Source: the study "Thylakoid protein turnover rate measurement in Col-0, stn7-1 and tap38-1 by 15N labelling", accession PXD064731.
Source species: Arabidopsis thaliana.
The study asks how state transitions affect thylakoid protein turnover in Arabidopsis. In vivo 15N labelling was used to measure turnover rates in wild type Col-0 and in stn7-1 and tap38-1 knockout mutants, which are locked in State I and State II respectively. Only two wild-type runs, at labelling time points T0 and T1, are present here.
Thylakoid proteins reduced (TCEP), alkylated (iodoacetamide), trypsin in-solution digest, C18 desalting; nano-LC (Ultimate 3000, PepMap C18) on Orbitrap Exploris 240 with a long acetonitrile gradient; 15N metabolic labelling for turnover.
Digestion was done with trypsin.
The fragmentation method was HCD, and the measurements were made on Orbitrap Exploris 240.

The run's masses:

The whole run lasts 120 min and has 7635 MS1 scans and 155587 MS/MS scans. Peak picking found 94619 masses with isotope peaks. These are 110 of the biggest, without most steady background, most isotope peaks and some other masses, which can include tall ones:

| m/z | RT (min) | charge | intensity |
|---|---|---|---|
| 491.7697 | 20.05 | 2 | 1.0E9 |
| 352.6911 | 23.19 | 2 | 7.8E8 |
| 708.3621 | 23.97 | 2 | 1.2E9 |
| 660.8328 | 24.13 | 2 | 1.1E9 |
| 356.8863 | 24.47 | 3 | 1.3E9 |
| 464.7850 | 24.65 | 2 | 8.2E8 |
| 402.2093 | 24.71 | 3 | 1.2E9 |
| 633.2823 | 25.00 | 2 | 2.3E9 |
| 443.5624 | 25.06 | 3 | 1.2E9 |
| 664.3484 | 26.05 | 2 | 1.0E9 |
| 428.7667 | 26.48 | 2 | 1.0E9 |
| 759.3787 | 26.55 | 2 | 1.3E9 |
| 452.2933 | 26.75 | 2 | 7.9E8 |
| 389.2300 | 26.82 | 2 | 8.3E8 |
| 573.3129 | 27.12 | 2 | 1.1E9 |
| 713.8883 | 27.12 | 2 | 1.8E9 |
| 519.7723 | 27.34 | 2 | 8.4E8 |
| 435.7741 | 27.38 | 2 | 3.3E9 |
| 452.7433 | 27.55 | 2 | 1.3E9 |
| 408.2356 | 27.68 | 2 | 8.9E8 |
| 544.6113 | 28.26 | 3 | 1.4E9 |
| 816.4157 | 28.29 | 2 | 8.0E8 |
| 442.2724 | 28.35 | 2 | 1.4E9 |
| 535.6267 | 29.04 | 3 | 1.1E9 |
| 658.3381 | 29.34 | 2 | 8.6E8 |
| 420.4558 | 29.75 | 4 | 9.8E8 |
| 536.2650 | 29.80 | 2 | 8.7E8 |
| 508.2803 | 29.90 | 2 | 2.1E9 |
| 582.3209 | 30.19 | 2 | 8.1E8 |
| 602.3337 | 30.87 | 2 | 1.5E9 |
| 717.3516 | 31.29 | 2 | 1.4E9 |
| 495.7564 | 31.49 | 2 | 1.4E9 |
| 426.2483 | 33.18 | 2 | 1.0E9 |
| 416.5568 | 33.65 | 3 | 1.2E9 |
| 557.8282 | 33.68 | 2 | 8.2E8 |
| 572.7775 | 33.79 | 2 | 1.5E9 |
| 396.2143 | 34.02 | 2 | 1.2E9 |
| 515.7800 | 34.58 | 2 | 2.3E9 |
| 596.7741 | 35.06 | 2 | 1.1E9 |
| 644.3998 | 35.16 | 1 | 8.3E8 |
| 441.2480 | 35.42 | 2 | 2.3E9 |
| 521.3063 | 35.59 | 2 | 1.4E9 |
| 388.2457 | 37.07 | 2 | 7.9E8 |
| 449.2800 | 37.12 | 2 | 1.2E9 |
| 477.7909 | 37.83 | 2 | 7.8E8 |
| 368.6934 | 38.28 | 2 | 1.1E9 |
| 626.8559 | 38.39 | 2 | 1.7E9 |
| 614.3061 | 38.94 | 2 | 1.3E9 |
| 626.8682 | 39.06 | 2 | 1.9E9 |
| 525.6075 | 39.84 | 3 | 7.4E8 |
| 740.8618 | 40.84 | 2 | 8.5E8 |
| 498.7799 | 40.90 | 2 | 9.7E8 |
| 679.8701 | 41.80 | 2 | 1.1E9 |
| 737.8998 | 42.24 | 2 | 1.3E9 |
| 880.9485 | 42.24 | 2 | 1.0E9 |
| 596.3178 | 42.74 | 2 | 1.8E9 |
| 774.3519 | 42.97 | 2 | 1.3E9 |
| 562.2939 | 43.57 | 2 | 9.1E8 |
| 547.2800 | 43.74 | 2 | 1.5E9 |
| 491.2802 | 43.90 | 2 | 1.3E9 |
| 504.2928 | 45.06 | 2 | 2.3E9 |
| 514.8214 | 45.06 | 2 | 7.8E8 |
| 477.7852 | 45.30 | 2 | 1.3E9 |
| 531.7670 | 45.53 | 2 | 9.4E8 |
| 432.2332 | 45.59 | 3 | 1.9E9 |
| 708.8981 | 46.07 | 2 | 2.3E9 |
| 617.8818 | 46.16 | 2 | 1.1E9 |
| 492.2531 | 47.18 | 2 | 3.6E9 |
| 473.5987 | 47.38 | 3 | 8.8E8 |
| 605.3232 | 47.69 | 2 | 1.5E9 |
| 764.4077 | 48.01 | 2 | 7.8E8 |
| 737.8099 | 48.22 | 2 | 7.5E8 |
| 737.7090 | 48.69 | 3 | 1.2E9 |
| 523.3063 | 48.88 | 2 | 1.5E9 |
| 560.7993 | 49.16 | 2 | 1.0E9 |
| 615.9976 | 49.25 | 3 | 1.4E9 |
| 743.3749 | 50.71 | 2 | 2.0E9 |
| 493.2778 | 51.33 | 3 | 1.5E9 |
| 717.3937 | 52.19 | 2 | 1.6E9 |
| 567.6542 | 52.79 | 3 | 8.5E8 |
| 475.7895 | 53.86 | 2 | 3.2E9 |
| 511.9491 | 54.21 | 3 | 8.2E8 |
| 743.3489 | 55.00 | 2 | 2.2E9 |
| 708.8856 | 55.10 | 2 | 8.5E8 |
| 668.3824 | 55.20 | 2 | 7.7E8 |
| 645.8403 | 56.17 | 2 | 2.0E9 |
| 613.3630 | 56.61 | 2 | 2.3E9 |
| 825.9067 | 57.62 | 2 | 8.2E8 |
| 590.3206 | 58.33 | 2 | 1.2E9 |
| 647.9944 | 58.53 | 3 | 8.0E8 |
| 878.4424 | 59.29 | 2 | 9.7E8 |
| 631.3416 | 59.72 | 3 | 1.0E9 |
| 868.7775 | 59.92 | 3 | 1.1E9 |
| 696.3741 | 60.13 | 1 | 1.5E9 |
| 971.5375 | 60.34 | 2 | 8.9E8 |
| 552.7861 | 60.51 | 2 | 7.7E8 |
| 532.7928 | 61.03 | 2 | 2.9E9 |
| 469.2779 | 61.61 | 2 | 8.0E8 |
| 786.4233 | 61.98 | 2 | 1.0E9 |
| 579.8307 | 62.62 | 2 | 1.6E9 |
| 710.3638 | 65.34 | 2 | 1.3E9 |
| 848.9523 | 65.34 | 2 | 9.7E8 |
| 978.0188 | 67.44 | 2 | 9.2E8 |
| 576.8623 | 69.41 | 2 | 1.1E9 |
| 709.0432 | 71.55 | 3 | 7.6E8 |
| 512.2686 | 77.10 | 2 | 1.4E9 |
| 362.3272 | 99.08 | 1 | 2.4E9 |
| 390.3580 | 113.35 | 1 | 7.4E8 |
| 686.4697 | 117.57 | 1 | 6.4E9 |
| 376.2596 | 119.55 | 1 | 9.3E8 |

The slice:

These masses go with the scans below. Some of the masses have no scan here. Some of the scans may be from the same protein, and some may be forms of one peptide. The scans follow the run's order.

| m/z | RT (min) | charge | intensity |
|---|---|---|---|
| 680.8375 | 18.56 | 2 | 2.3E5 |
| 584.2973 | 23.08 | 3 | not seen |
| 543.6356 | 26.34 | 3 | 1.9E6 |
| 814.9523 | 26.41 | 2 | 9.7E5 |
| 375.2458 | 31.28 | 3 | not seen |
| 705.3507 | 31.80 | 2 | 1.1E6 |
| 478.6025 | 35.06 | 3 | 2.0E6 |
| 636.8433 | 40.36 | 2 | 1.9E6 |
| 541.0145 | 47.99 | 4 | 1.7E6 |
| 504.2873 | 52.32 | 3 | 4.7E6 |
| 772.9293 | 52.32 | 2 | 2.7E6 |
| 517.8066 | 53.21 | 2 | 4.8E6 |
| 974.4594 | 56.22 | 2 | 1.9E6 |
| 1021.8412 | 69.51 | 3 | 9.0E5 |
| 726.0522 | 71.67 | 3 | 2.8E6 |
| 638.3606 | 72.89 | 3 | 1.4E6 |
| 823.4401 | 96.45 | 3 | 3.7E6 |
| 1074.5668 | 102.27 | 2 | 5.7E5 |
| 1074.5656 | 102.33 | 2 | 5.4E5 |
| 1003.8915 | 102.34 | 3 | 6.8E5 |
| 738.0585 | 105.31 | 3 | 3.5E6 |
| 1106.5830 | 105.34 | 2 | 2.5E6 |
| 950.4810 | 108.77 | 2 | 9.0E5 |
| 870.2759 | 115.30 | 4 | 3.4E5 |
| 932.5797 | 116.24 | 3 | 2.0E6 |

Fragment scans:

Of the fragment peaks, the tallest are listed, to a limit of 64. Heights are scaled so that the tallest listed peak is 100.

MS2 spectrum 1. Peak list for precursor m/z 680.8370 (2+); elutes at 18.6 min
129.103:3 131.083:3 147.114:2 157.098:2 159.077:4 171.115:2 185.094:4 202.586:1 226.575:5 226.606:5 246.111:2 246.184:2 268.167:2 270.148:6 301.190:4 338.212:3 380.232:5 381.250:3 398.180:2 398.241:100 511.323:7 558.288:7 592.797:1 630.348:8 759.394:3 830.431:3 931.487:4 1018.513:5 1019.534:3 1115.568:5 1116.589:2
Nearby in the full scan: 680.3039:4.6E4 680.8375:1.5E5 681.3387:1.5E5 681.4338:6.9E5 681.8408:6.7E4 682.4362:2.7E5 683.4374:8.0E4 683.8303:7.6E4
Peptide: SASPSTAEPASEVK
Estimated probability: 99%
From: Putative elongation factor TypA-like SVR3, chloroplastic (SVR3, F4K410)
What each peak is: {"630.348": "y6", "558.288": "y11 2+", "1018.513": "y10", "1115.568": "y11", "159.077": "b2", "931.487": "y9", "129.103": "y1-H2O", "131.083": "a2", "830.431": "y8", "759.394": "y7", "147.114": "y1", "246.111": "b3", "246.184": "y2", "592.797": "y12-H2O 2+"}

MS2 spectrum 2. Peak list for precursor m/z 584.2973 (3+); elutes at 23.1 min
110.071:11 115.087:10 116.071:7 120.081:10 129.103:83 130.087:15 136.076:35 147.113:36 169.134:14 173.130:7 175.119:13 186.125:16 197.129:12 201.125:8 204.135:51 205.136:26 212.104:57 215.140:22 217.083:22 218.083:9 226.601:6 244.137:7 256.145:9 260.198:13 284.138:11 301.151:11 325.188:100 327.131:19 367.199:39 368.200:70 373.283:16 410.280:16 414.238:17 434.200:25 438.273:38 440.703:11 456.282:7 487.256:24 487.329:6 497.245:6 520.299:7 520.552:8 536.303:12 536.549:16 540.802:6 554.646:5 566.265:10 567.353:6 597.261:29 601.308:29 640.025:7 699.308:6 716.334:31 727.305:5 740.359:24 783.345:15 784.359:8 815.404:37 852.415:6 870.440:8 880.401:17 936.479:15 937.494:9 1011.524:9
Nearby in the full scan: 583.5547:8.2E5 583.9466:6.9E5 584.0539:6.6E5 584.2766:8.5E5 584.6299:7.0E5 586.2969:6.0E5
Peptide: GKDIPNDPVVDNPNTR
Estimated probability: 99%
From: hypothetical protein (AT9943_LOCUS9770, A0A7G2EEM9)
What each peak is: {"325.188": "internal IPN", "815.404": "y7", "716.334": "y6", "601.308": "y5", "487.256": "y4", "740.359": "b7", "327.131": "internal PND", "414.238": "b4", "186.125": "b2", "936.479": "b9", "175.119": "y1", "301.151": "b3", "256.145": "b5 2+", "1011.524": "y9", "244.137": "y4 2+", "699.308": "y6-NH3"}

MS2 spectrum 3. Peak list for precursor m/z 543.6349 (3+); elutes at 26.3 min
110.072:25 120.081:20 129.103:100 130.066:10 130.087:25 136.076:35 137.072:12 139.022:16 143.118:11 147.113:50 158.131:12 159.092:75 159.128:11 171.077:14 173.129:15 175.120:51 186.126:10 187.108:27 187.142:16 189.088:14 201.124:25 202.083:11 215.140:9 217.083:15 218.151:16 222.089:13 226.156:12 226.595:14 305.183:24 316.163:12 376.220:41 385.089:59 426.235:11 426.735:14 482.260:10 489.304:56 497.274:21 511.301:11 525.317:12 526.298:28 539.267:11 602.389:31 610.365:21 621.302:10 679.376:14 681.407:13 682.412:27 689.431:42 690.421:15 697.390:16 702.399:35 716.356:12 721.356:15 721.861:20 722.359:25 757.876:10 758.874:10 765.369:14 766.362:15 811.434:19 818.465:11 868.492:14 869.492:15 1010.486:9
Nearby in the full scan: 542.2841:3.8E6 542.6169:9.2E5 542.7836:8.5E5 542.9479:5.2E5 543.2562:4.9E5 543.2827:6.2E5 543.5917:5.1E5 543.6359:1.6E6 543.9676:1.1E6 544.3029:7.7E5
Peptide: KPPSSISNESLLASAK
Estimated probability: 99%
From: hypothetical protein (AT9943_LOCUS9770, A0A7G2EEM9)
What each peak is: {"129.103": "y1-H2O", "489.304": "y5", "147.113": "y1", "376.220": "y4", "602.389": "y6", "130.087": "y1-NH3", "201.124": "y2-NH3", "305.183": "y3", "497.274": "b5", "811.434": "b8", "218.151": "y2", "697.390": "b7", "679.376": "b7-H2O", "226.156": "b2", "818.465": "y8", "482.260": "internal PPSSI", "1010.486": "b10-NH3"}

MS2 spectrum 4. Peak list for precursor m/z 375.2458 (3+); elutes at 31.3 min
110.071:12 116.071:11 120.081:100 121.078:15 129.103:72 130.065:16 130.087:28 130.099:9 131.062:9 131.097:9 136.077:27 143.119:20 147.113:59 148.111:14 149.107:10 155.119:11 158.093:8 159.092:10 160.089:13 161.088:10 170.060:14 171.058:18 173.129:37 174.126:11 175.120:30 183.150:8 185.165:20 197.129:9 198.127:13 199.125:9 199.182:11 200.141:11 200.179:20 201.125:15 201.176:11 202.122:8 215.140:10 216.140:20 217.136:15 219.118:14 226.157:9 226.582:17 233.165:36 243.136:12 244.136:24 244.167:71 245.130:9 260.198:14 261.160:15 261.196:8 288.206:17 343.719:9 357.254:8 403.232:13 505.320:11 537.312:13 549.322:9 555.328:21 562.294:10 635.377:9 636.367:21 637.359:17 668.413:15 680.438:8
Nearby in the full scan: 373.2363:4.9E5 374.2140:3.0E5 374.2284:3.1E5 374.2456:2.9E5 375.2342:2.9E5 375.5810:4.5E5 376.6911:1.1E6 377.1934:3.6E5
Peptide: SLRPTLVLPK
Estimated probability: 95%
From: 4-coumarate--CoA ligase-like 7 (4CLL7, Q9M0X9)
What each peak is: {"129.103": "y1-H2O", "244.167": "y2", "147.113": "y1", "173.129": "a2", "130.087": "y1-NH3", "555.328": "b5", "668.413": "b6", "201.125": "b2", "226.157": "y2-H2O", "357.254": "y3"}

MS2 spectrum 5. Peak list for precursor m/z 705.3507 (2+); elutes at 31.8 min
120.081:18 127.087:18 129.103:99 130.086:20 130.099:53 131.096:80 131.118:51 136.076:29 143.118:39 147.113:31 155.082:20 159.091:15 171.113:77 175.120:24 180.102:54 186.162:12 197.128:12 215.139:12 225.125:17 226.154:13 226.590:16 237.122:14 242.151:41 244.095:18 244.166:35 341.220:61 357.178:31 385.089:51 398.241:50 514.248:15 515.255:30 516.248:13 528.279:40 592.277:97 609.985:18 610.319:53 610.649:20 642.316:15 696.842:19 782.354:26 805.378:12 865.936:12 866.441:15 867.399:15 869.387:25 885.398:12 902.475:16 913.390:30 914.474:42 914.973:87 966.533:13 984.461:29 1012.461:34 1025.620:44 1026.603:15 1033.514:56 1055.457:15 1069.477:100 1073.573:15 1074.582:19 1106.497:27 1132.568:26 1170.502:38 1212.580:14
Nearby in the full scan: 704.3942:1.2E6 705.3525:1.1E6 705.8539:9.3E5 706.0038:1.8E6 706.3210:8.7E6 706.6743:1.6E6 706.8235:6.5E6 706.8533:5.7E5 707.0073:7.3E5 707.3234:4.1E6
Peptide: REGYEFMVGPPK
Estimated probability: 99%
From: Putative elongation factor TypA-like SVR3, chloroplastic (SVR3, F4K410)
What each peak is: {"1069.477": "b9", "129.103": "y1-H2O", "341.220": "y3", "398.241": "y4", "244.166": "y2", "1012.461": "b8", "147.113": "y1", "913.390": "b7", "136.076": "immonium Y", "984.461": "a8", "782.354": "b6", "130.086": "y1-NH3", "696.842": "p-NH3 2+", "120.081": "immonium F", "226.154": "y2-H2O", "885.398": "a7"}

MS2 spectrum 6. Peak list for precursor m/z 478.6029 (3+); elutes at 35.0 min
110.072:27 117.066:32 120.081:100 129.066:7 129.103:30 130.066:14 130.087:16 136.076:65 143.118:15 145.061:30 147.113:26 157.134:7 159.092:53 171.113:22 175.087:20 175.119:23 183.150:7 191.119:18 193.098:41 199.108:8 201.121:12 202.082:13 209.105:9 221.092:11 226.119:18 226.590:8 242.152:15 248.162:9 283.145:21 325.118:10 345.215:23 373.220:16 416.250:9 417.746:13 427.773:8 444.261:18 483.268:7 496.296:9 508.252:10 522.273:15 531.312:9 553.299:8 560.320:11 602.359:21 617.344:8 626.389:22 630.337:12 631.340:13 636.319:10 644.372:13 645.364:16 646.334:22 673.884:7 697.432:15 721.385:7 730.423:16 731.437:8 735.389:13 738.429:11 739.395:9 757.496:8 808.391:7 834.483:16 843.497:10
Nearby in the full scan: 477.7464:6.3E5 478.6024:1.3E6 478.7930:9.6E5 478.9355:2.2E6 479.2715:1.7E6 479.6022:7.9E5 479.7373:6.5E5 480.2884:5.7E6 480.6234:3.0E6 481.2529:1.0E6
Peptide: SGGLWVHAPIAPTK
Estimated probability: 99%
From: hypothetical protein (AT9943_LOCUS9770, A0A7G2EEM9)
What each peak is: {"159.092": "immonium W", "117.066": "a2", "145.061": "b2", "129.103": "y1-H2O", "110.072": "immonium H", "147.113": "y1", "345.215": "y3", "626.389": "y6", "834.483": "y8", "130.087": "y1-NH3", "697.432": "y7", "417.746": "y8 2+", "202.082": "b3", "560.320": "y10 2+", "416.250": "y4", "248.162": "y2", "673.884": "y13 2+"}

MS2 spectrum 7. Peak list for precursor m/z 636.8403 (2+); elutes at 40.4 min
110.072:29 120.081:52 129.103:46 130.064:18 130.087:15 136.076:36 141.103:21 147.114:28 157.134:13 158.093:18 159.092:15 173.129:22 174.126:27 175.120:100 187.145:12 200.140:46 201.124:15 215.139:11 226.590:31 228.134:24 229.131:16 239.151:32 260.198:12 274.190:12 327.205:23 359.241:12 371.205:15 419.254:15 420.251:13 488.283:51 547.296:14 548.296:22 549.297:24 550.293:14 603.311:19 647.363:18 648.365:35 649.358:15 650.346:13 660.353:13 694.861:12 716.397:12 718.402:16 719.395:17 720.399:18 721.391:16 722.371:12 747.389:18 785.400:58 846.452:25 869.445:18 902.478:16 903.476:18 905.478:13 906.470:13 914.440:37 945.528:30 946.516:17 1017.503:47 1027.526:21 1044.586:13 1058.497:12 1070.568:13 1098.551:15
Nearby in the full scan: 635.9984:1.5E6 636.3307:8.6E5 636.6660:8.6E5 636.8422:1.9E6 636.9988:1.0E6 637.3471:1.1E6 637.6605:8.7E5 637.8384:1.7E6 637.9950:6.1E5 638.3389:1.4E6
Peptide: VRDWIDEIAR
Estimated probability: 99%
From: hypothetical protein (AT9943_LOCUS9770, A0A7G2EEM9)
What each peak is: {"175.120": "y1", "785.400": "b6", "488.283": "y4", "1017.503": "y8", "914.440": "b7", "239.151": "b2-NH3", "1027.526": "b8", "603.311": "y5", "158.093": "y1-NH3", "903.476": "y7 M+1", "902.478": "y7", "229.131": "y2-NH3", "1098.551": "b9", "159.092": "immonium W", "371.205": "b3", "1070.568": "a9", "716.397": "y6", "359.241": "y3"}

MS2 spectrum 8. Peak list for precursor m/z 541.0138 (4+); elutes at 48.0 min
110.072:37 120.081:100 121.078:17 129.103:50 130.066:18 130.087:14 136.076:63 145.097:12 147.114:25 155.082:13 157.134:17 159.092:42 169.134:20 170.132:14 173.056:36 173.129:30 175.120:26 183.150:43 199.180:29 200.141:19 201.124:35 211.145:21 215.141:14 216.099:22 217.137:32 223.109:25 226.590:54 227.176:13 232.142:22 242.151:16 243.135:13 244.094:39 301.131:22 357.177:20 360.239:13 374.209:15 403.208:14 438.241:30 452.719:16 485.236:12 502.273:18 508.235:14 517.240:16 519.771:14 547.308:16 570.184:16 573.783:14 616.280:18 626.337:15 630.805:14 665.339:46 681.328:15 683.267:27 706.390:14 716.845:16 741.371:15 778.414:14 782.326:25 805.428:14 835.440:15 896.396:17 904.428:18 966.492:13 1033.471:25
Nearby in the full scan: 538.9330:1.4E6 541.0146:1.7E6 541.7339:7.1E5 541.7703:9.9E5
Peptide: DGALQMLATNIEYDEHKGR
Estimated probability: 99%
From: Putative elongation factor TypA-like SVR3, chloroplastic (SVR3, F4K410)
What each peak is: {"136.076": "immonium Y", "244.094": "b3", "110.072": "immonium H", "173.056": "b2", "175.120": "y1", "1033.471": "y8", "232.142": "y2", "216.099": "a3", "357.177": "b4", "904.428": "y7", "616.280": "b6", "517.240": "y8 2+", "242.151": "internal GAL", "716.845": "y12 2+", "452.719": "y7 2+", "681.328": "y11 2+", "741.371": "y6", "626.337": "y5", "508.235": "y8-H2O 2+", "573.783": "y9 2+", "630.805": "y10 2+", "360.239": "y3", "485.236": "b5"}

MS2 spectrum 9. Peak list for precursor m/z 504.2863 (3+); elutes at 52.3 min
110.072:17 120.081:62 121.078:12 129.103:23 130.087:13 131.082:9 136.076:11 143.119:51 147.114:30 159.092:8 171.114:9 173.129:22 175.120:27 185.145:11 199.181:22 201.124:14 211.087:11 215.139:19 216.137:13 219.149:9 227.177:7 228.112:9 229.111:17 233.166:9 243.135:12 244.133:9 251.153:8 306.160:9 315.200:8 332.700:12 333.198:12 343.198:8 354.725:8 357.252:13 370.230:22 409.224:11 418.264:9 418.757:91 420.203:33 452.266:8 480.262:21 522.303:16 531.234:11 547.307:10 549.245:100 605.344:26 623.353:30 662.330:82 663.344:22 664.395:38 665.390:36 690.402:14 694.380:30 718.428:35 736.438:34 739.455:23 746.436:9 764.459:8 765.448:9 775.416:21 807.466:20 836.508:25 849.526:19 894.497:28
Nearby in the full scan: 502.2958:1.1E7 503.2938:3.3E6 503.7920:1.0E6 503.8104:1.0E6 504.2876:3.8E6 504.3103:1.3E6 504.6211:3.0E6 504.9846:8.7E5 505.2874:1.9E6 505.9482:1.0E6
Peptide: GTLHITILIENMR
Estimated probability: 99%
From: Putative elongation factor TypA-like SVR3, chloroplastic (SVR3, F4K410)
What each peak is: {"549.245": "y4", "662.330": "y5", "718.428": "b7-H2O", "736.438": "b7", "420.203": "y3", "623.353": "b6", "175.120": "y1", "605.344": "b6-H2O", "775.416": "y6", "849.526": "b8", "110.072": "immonium H", "522.303": "b5", "531.234": "y4-H2O", "409.224": "b4", "131.082": "a2", "306.160": "y2"}
Probable second peptide in the scan: LSIFETGIK, charge 2, m/z 504.29; its peaks: y1 147.114, b2 201.124, y4 418.264, y5 547.307, y6 694.380, y7 807.466, y8 894.497

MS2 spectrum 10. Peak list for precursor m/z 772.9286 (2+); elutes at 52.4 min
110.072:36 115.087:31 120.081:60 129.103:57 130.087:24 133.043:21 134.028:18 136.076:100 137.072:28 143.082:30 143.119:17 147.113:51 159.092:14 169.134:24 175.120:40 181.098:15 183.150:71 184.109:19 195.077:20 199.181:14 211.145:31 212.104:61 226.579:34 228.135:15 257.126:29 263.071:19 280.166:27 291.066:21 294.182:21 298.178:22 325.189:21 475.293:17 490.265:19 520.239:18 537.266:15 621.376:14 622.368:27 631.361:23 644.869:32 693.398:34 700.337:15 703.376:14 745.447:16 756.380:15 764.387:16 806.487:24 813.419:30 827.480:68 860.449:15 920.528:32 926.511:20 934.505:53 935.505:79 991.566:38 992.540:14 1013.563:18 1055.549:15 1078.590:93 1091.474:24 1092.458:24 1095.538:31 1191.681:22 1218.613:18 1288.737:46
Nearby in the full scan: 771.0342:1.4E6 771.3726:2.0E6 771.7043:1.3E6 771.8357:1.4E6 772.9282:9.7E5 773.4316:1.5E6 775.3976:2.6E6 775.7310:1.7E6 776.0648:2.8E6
Peptide: AANPLSANLAFNTIK
Estimated probability: 99%
From: Dicarboxylate transporter 1, chloroplastic (DIT1, Q9LXV3)
What each peak is: {"1078.590": "y10", "120.081": "immonium F", "129.103": "y1-H2O", "147.113": "y1", "1288.737": "y12", "991.566": "y9", "693.398": "y6", "644.869": "y12 2+", "920.528": "y8", "115.087": "a2", "143.082": "b2", "257.126": "b3", "280.166": "internal PLS-H2O", "622.368": "y5", "806.487": "y7", "130.087": "y1-NH3", "1191.681": "y11", "298.178": "internal PLS", "325.189": "internal NPL", "475.293": "y4", "537.266": "b6-NH3"}

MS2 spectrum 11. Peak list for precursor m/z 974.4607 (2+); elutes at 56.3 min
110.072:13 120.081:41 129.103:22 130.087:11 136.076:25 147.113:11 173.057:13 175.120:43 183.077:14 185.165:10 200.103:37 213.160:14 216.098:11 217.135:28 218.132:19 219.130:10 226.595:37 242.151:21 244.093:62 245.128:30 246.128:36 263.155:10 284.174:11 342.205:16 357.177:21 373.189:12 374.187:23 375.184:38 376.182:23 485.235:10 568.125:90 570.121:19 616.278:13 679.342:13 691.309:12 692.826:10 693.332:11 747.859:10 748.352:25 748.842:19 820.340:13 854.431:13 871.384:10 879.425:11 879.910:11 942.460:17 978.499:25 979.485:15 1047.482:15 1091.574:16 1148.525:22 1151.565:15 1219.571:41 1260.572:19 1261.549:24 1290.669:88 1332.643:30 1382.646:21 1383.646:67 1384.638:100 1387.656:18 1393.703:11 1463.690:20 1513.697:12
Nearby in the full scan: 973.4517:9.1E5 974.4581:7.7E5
Relative to scan 8, this peptide measures about 213.12 Da lighter. The peaks in common include scan 8's b2, b3, b4, b5 and b6. Moved by the same mass: that scan's y7 to 691.309 (y5 here), y8 to 820.340 (y6 here).
Peptide: DGALQMLATNIEYDEHK
Estimated probability: 99%
From: Putative elongation factor TypA-like SVR3, chloroplastic (SVR3, F4K410)
What each peak is: {"244.093": "b3", "1219.571": "y10", "1332.643": "y11", "136.076": "immonium Y", "1148.525": "y9", "129.103": "y1-H2O", "242.151": "internal GAL", "357.177": "b4", "1463.690": "y12", "1047.482": "y8", "820.340": "y6", "110.072": "immonium H", "616.278": "b6", "173.057": "b2", "691.309": "y5", "373.189": "internal LQM", "130.087": "y1-NH3", "879.425": "y15-H2O 2+", "879.910": "y15-NH3 2+", "147.113": "y1", "216.098": "a3", "284.174": "y2", "485.235": "b5"}

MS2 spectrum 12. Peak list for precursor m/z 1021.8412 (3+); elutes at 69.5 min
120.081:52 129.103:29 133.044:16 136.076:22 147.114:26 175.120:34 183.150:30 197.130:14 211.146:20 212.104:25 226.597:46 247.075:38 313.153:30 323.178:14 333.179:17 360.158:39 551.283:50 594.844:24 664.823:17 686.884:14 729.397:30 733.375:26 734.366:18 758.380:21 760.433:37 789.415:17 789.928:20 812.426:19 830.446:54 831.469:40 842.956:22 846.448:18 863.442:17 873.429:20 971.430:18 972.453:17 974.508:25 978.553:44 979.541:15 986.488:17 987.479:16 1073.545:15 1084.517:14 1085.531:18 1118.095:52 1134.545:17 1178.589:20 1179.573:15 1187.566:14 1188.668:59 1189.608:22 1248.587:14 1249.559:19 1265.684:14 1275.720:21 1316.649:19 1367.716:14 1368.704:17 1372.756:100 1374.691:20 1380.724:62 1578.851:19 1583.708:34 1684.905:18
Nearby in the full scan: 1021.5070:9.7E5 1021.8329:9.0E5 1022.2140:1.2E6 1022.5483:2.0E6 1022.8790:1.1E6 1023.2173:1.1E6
Peptide: VPTDSVEAGDIC[Carbamidomethyl]AVC[Carbamidomethyl]GIDNIQIGETIADK with an M+3 precursor
Estimated probability: 90%
From: Putative elongation factor TypA-like SVR3, chloroplastic (SVR3, F4K410)
What each peak is: {"129.103": "y1-H2O", "147.114": "y1", "733.375": "y7", "974.508": "y9", "873.429": "y16 2+", "1316.649": "y12", "971.430": "b10", "846.448": "y8", "333.179": "y3", "133.044": "immonium C(cam)", "1084.517": "b11", "197.130": "b2"}

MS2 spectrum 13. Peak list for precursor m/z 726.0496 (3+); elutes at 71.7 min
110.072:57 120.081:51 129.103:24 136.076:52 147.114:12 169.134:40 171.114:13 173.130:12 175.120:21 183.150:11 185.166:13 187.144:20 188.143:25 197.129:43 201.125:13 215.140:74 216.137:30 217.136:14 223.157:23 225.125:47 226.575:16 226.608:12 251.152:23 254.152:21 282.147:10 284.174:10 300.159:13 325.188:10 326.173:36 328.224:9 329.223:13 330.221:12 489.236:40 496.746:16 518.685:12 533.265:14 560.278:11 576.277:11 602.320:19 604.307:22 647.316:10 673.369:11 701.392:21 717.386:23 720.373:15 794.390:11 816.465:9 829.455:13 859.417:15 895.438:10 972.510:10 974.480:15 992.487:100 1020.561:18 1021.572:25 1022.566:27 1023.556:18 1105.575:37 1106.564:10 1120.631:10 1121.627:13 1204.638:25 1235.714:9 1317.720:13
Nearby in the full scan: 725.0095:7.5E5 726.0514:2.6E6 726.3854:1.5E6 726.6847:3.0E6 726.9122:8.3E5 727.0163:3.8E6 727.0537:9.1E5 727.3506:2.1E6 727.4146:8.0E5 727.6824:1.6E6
Peptide: ELGAPVEYIVLPTFAYEHK
Estimated probability: 99%
From: hypothetical protein (AT9943_LOCUS9770, A0A7G2EEM9)
What each peak is: {"992.487": "y8", "215.140": "a2", "110.072": "immonium H", "136.076": "immonium Y", "120.081": "immonium F", "225.125": "b2-H2O", "197.129": "internal PV", "169.134": "internal PV-CO", "489.236": "internal PVEY", "1105.575": "y9", "326.173": "internal PVE", "1204.638": "y10", "129.103": "y1-H2O", "701.392": "internal PVEYIV", "602.320": "internal PVEYI", "496.746": "y8 2+", "859.417": "b8", "720.373": "p-NH3 3+", "974.480": "y8-H2O", "1317.720": "y11", "171.114": "internal LG", "300.159": "b3", "147.114": "y1", "794.390": "y6", "576.277": "y4", "282.147": "b3-H2O", "284.174": "y2", "647.316": "y5", "895.438": "y7", "972.510": "b9", "325.188": "internal GAPV"}

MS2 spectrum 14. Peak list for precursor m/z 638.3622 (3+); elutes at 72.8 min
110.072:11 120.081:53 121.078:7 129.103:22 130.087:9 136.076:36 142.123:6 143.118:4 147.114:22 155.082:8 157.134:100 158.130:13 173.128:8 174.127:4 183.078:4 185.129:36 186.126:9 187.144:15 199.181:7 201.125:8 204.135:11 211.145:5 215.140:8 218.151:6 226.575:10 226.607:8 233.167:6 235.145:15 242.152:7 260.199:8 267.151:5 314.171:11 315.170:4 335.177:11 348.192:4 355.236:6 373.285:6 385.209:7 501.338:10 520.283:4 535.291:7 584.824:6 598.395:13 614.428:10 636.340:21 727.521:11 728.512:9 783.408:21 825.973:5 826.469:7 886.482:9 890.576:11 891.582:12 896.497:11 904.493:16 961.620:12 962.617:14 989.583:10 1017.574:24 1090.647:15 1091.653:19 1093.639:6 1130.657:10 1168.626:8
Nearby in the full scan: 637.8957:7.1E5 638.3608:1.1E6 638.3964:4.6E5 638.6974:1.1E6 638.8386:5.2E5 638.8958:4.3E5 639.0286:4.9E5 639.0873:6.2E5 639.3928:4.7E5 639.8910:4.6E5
Peptide: YVTRPSLSLLFTSLMGK
Estimated probability: 99%
From: hypothetical protein (AT9943_LOCUS9770, A0A7G2EEM9)
What each peak is: {"120.081": "immonium F", "136.076": "immonium Y", "1017.574": "b9", "129.103": "y1-H2O", "147.114": "y1", "636.340": "y6", "783.408": "y7", "904.493": "b8", "235.145": "a2", "896.497": "y8", "204.135": "y2", "335.177": "y3", "989.583": "a9", "1130.657": "b10", "130.087": "y1-NH3", "886.482": "b8-H2O", "186.126": "y2-H2O", "826.469": "y15 2+ M+1", "385.209": "internal PSLS", "535.291": "y5", "825.973": "y15 2+", "520.283": "b4"}

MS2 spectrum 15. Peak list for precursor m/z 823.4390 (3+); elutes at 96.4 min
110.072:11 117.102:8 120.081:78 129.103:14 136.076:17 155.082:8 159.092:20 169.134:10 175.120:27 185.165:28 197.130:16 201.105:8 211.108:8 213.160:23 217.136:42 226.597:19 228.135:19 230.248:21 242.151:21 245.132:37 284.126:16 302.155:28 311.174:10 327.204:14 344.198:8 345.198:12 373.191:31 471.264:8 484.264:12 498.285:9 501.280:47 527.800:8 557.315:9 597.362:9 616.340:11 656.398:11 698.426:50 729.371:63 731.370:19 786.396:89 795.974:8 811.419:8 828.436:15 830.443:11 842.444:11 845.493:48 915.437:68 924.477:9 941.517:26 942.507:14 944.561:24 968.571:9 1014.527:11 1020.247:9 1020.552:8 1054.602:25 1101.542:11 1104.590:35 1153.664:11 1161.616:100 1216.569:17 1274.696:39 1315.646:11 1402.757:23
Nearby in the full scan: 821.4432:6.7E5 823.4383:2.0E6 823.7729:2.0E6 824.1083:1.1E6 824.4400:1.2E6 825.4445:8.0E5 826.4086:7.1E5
Peptide: VLNMVDGVLLVVDSVEGPMPQTR
Estimated probability: 99%
From: Putative elongation factor TypA-like SVR3, chloroplastic (SVR3, F4K410)
What each peak is: {"786.396": "y7", "915.437": "y8", "729.371": "b7", "501.280": "y4", "185.165": "a2", "175.120": "y1", "941.517": "b9", "1054.602": "b10", "213.160": "b2", "1216.569": "y11", "284.126": "internal EGP", "828.436": "b8", "327.204": "b3", "1101.542": "y10", "1153.664": "b11", "1315.646": "y12", "557.315": "b5"}

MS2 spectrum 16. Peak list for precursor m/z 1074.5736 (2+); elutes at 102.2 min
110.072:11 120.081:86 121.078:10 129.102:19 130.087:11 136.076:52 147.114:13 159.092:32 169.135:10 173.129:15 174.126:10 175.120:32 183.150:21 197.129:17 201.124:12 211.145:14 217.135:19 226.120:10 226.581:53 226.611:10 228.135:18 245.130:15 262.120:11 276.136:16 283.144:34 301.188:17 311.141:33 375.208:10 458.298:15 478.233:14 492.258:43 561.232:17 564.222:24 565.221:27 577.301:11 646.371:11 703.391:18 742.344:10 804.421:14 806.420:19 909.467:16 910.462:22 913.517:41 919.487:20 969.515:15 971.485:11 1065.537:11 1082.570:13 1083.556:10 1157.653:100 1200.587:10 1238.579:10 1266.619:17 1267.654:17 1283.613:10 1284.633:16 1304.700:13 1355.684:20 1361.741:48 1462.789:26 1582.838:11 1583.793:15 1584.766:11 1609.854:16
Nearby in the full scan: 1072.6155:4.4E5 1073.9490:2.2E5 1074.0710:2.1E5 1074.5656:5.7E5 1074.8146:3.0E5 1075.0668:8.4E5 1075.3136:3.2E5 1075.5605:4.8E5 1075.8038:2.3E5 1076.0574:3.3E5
Peptide: FYINFTGFPFPLGPFLNR with an M+1 precursor
Estimated probability: 85%
Runners-up: FYIN[Deamidated]FTGFPFPLGPFLNR (10%)
Either deamidation, or the instrument picked a heavier isotope.
From: hypothetical protein (AT9943_LOCUS9770, A0A7G2EEM9)
What each peak is (top candidate): {"1157.653": "y10", "120.081": "immonium F", "136.076": "immonium Y", "1361.741": "y12", "913.517": "y8", "283.144": "a2", "311.141": "b2", "175.120": "y1", "1462.789": "y13", "183.150": "internal PL-CO", "217.135": "internal FP-CO", "703.391": "y6", "228.135": "internal IN", "1609.854": "y14", "245.130": "internal FP", "211.145": "internal PL", "1304.700": "y11", "646.371": "y5", "262.120": "internal NF", "1065.537": "p-NH3 2+"}

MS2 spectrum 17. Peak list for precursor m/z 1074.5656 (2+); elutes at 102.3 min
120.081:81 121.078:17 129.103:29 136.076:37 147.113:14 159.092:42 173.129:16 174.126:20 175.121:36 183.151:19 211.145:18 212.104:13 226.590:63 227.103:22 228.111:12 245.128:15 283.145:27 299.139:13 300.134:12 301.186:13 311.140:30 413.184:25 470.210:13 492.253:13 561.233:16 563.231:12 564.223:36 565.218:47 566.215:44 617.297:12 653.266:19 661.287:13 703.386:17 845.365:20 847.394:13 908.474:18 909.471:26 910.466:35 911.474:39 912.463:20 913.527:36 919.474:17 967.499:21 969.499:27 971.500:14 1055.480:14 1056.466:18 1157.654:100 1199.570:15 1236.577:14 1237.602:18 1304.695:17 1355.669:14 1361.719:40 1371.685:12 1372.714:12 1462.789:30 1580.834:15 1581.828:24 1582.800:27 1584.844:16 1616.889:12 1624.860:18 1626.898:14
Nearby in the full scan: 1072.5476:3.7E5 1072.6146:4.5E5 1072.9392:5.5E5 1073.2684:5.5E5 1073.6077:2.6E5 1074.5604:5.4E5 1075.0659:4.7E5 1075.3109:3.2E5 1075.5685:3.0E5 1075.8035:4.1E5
Peptide: FYINFTGFPFPLGPFLNR with an M+1 precursor
Estimated probability: 80%
Runners-up: FYIN[Deamidated]FTGFPFPLGPFLNR (10%)
Either deamidation, or the instrument picked a heavier isotope.
From: hypothetical protein (AT9943_LOCUS9770, A0A7G2EEM9)
What each peak is (top candidate): {"1157.654": "y10", "120.081": "immonium F", "1361.719": "y12", "136.076": "immonium Y", "175.121": "y1", "913.527": "y8", "910.466": "y16-NH3 2+", "311.140": "b2", "1462.789": "y13", "283.145": "a2", "1304.695": "y11", "703.386": "y6"}

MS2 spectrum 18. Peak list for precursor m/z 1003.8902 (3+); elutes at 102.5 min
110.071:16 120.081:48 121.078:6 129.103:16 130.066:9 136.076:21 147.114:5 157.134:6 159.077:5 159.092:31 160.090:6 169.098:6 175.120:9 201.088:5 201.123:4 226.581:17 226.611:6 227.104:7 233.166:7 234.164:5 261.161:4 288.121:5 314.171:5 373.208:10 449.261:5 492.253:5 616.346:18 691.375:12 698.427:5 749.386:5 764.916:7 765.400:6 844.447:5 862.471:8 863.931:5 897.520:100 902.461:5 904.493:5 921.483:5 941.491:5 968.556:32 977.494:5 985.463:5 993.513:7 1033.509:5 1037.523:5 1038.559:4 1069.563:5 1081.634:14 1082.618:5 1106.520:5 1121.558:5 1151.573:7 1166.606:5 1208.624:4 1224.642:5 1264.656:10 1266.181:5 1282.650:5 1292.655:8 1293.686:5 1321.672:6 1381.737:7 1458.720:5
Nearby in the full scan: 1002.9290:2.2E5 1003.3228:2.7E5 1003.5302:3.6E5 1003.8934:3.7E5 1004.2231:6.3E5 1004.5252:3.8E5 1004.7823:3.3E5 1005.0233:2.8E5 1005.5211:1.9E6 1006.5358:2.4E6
Peptide: LFGSSSLGLGYSLVFSEALLAPAIPSVSAR
Estimated probability: 90%
From: Dicarboxylate transporter 1, chloroplastic (DIT1, Q9LXV3)
What each peak is: {"897.520": "y9", "120.081": "immonium F", "968.556": "y10", "136.076": "immonium Y", "616.346": "y6", "1081.634": "y11", "1264.656": "b13-H2O", "175.120": "y1", "862.471": "b9", "233.166": "a2", "1381.737": "b14", "1151.573": "b12-H2O", "169.098": "internal AP", "844.447": "b9-H2O", "201.088": "internal EA", "314.171": "internal EAL", "159.077": "internal SA", "749.386": "b8", "288.121": "internal SEA", "492.253": "b5", "449.261": "y9 2+", "261.161": "b2", "201.123": "internal SL"}

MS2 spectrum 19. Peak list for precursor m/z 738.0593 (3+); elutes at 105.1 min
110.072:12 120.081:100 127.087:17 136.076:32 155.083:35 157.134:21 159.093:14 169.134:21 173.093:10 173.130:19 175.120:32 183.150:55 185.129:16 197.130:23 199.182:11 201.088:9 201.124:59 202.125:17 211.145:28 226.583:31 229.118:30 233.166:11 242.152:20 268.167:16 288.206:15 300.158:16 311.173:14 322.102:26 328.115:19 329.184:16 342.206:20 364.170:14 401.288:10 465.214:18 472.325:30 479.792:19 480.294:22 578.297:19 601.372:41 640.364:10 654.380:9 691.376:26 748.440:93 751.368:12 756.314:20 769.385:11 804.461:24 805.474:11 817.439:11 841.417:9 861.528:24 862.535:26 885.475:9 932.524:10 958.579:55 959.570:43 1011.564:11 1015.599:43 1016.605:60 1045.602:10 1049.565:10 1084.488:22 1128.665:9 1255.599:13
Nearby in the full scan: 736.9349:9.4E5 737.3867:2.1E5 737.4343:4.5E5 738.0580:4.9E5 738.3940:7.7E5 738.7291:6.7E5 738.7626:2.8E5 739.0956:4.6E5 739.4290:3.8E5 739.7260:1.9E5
Peptide: AGLSPDDLAEDLGPLFEAIIR
Estimated probability: 99%
From: Putative elongation factor TypA-like SVR3, chloroplastic (SVR3, F4K410)
What each peak is: {"120.081": "immonium F", "748.440": "y6", "958.579": "y8", "1015.599": "y9", "601.372": "y5", "175.120": "y1", "472.325": "y4", "862.535": "y7 M+1", "861.528": "y7", "480.294": "y8 2+ M+1", "1084.488": "b11", "242.152": "b3", "479.792": "y8 2+", "328.115": "internal PDD", "329.184": "b4", "268.167": "internal LGP", "288.206": "y2", "311.173": "b4-H2O", "751.368": "b8-H2O", "769.385": "b8", "401.288": "y3"}
Probable second peptide in the scan: ALDLNLYVPVALQLLLTC[Carbamidomethyl]GK, charge 3, m/z 738.76; its peaks: b2 185.129, b3 300.158, y3 364.170, y4 465.214, y5 578.297, y8 932.524

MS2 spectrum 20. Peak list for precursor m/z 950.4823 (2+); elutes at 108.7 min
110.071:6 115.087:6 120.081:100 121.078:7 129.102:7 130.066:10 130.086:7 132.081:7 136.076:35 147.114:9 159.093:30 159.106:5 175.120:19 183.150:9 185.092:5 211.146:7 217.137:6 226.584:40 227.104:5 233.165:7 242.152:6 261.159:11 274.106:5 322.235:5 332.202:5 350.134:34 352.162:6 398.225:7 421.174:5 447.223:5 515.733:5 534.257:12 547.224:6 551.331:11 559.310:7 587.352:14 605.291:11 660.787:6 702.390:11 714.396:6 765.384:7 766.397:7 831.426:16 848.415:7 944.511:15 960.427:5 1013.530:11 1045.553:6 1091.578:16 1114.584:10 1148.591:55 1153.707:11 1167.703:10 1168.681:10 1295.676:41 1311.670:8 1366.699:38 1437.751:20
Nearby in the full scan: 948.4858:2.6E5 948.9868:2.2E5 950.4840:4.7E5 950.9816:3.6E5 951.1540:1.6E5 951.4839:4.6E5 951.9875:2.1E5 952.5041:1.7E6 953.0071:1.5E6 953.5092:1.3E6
Peptide: SDFLAAFGFLEDLLGER
Estimated probability: 99%
From: hypothetical protein (AT9943_LOCUS9770, A0A7G2EEM9)
What each peak is: {"120.081": "immonium F", "1148.591": "y10", "1295.676": "y11", "1366.699": "y12", "350.134": "b3", "1437.751": "y13", "175.120": "y1", "831.426": "y7", "1091.578": "y9", "944.511": "y8", "587.352": "y5", "534.257": "b5", "261.159": "internal FL", "702.390": "y6", "605.291": "b6", "233.165": "internal FL-CO", "447.223": "internal DFLA"}

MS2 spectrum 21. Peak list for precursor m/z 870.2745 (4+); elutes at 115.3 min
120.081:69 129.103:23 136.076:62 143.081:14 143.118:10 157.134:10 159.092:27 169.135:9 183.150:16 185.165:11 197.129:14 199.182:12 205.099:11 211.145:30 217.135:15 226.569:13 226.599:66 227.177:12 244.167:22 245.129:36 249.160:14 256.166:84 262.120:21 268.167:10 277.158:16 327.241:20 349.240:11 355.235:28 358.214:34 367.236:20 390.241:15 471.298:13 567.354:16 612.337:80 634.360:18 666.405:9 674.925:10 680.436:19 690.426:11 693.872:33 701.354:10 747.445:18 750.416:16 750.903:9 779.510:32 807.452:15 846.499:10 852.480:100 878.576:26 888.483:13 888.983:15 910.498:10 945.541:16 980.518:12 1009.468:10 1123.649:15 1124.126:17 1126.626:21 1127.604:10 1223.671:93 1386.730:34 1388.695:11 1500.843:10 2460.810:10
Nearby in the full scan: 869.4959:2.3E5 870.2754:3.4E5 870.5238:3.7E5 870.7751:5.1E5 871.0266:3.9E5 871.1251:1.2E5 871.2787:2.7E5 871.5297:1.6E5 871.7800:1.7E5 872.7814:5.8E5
Peptide: AAIVPGLVSLIVVPFLLYLIYPPTVKSSPDAPK
Estimated probability: 90%
From: Dicarboxylate transporter 1, chloroplastic (DIT1, Q9LXV3)
What each peak is: {"1223.671": "y12", "256.166": "b3", "612.337": "y12 2+", "120.081": "immonium F", "136.076": "immonium Y", "245.129": "internal PF", "358.214": "internal PFL", "1386.730": "y13", "693.872": "y13 2+", "355.235": "b4", "129.103": "y1-H2O", "244.167": "y2", "1126.626": "y11", "367.236": "internal IVPG", "327.241": "a4", "747.445": "internal PFLLYL", "634.360": "internal PFLLY", "277.158": "y8 3+", "750.416": "y14 2+", "567.354": "internal PGLVSL", "390.241": "internal LLY", "888.983": "y16 2+ M+1", "217.135": "internal PF-CO", "1123.649": "y20 2+", "143.081": "b2", "197.129": "internal VP", "471.298": "internal PFLL", "888.483": "y16 2+", "227.177": "internal LI", "199.182": "internal LI-CO", "910.498": "y9-H2O", "701.354": "y7", "268.167": "internal PGL", "169.135": "internal VP-CO"}

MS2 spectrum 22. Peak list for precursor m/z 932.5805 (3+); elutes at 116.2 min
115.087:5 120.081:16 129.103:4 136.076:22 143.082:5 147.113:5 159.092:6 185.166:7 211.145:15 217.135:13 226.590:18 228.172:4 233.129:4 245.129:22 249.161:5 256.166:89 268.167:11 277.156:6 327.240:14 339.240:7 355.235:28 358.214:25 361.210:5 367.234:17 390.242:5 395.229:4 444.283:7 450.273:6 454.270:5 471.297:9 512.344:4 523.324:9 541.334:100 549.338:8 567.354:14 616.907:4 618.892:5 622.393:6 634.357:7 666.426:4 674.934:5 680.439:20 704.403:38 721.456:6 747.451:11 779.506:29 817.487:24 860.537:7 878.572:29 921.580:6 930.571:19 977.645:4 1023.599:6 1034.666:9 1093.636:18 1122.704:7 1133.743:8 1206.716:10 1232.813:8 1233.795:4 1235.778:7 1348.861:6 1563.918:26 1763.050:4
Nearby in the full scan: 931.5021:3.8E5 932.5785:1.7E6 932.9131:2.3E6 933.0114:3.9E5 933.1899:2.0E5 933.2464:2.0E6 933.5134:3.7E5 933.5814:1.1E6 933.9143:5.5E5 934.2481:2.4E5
Compared with scan 21, the neutral mass is about 682.35 Da lighter. Recurring here: scan 21's b2, b3 and b4. Moved by the same mass: that scan's y11 to 444.283 (y4 here), y12 to 541.334 (y5 here).
Peptide: AAIVPGLVSLIVVPFLLYLIYPPTVK
Estimated probability: 99%
From: Dicarboxylate transporter 1, chloroplastic (DIT1, Q9LXV3)
What each peak is: {"541.334": "y5", "256.166": "b3", "704.403": "y6", "355.235": "b4", "1563.918": "y13", "358.214": "internal PFL", "817.487": "y7", "245.129": "internal PF", "136.076": "immonium Y", "930.571": "y8", "1093.636": "y9", "367.234": "internal IVPG", "120.081": "immonium F", "327.240": "a4", "567.354": "internal PGLVSL", "217.135": "internal PF-CO", "747.451": "internal PFLLYL", "268.167": "internal PGL", "1206.716": "y10", "1034.666": "b11", "523.324": "y5-H2O", "471.297": "internal PFLL", "1133.743": "b12", "1232.813": "b13", "444.283": "y4", "721.456": "b8", "622.393": "b7", "921.580": "b10", "277.156": "internal LY", "454.270": "internal PGLVS", "390.242": "internal LLY", "143.082": "b2", "249.161": "internal LY-CO", "115.087": "a2", "147.113": "y1", "228.172": "a3", "395.229": "internal PPTV", "129.103": "y1-H2O"}

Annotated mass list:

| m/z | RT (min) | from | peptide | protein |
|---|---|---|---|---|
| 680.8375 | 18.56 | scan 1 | SASPSTAEPASEVK | SVR3 |
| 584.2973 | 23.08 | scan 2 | GKDIPNDPVVDNPNTR | hypothetical protein (A0A7G2EEM9) |
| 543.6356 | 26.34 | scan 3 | KPPSSISNESLLASAK | hypothetical protein (A0A7G2EEM9) |
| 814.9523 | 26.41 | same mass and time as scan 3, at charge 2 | KPPSSISNESLLASAK | hypothetical protein (A0A7G2EEM9) |
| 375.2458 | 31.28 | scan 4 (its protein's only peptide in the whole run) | SLRPTLVLPK | 4CLL7 (rests on one peptide) |
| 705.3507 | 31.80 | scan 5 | REGYEFMVGPPK | SVR3 |
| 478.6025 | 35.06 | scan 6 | SGGLWVHAPIAPTK | hypothetical protein (A0A7G2EEM9) |
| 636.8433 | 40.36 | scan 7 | VRDWIDEIAR | hypothetical protein (A0A7G2EEM9) |
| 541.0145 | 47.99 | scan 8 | DGALQMLATNIEYDEHKGR | SVR3 |
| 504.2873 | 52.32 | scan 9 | GTLHITILIENMR | SVR3 |
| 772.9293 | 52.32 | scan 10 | AANPLSANLAFNTIK | DIT1 |
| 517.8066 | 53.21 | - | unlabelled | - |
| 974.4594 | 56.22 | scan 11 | DGALQMLATNIEYDEHK | SVR3 |
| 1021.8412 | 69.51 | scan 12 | VPTDSVEAGDIC[Carbamidomethyl]AVC[Carbamidomethyl]GIDNIQIGETIADK with an M+3 precursor | SVR3 |
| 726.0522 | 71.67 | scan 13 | ELGAPVEYIVLPTFAYEHK | hypothetical protein (A0A7G2EEM9) |
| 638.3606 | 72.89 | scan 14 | YVTRPSLSLLFTSLMGK | hypothetical protein (A0A7G2EEM9) |
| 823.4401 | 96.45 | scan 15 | VLNMVDGVLLVVDSVEGPMPQTR | SVR3 |
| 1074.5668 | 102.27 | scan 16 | FYINFTGFPFPLGPFLNR with an M+1 precursor | hypothetical protein (A0A7G2EEM9) |
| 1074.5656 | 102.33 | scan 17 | FYINFTGFPFPLGPFLNR with an M+1 precursor (uncertain) | hypothetical protein (A0A7G2EEM9) |
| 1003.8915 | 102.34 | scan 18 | LFGSSSLGLGYSLVFSEALLAPAIPSVSAR | DIT1 |
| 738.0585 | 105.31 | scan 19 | AGLSPDDLAEDLGPLFEAIIR | SVR3 |
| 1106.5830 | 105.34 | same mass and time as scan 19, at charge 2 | AGLSPDDLAEDLGPLFEAIIR | SVR3 |
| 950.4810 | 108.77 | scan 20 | SDFLAAFGFLEDLLGER | hypothetical protein (A0A7G2EEM9) |
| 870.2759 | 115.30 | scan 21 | AAIVPGLVSLIVVPFLLYLIYPPTVKSSPDAPK | DIT1 |
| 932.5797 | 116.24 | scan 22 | AAIVPGLVSLIVVPFLLYLIYPPTVK | DIT1 |

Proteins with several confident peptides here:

- Scans 1, 5, 8, 9, 11, 12, 15 and 19: 8 peptides of Putative elongation factor TypA-like SVR3, chloroplastic (SVR3, F4K410). These scans cover residues 59-72, 165-187, 249-269, 279-297, 340-368 and 439-463 of its 675 residues.
- Scans 2, 3, 6, 7, 13, 14, 16, 17 and 20: 8 peptides of hypothetical protein (AT9943_LOCUS9770, A0A7G2EEM9). These scans cover residues 75-92, 131-144, 152-170, 264-279, 290-305, 356-365 and 386-419 of its 515 residues.
- Scans 10, 18, 21 and 22: 4 peptides of Dicarboxylate transporter 1, chloroplastic (DIT1, Q9LXV3). These scans cover residues 199-228, 280-294 and 305-337 of its 557 residues.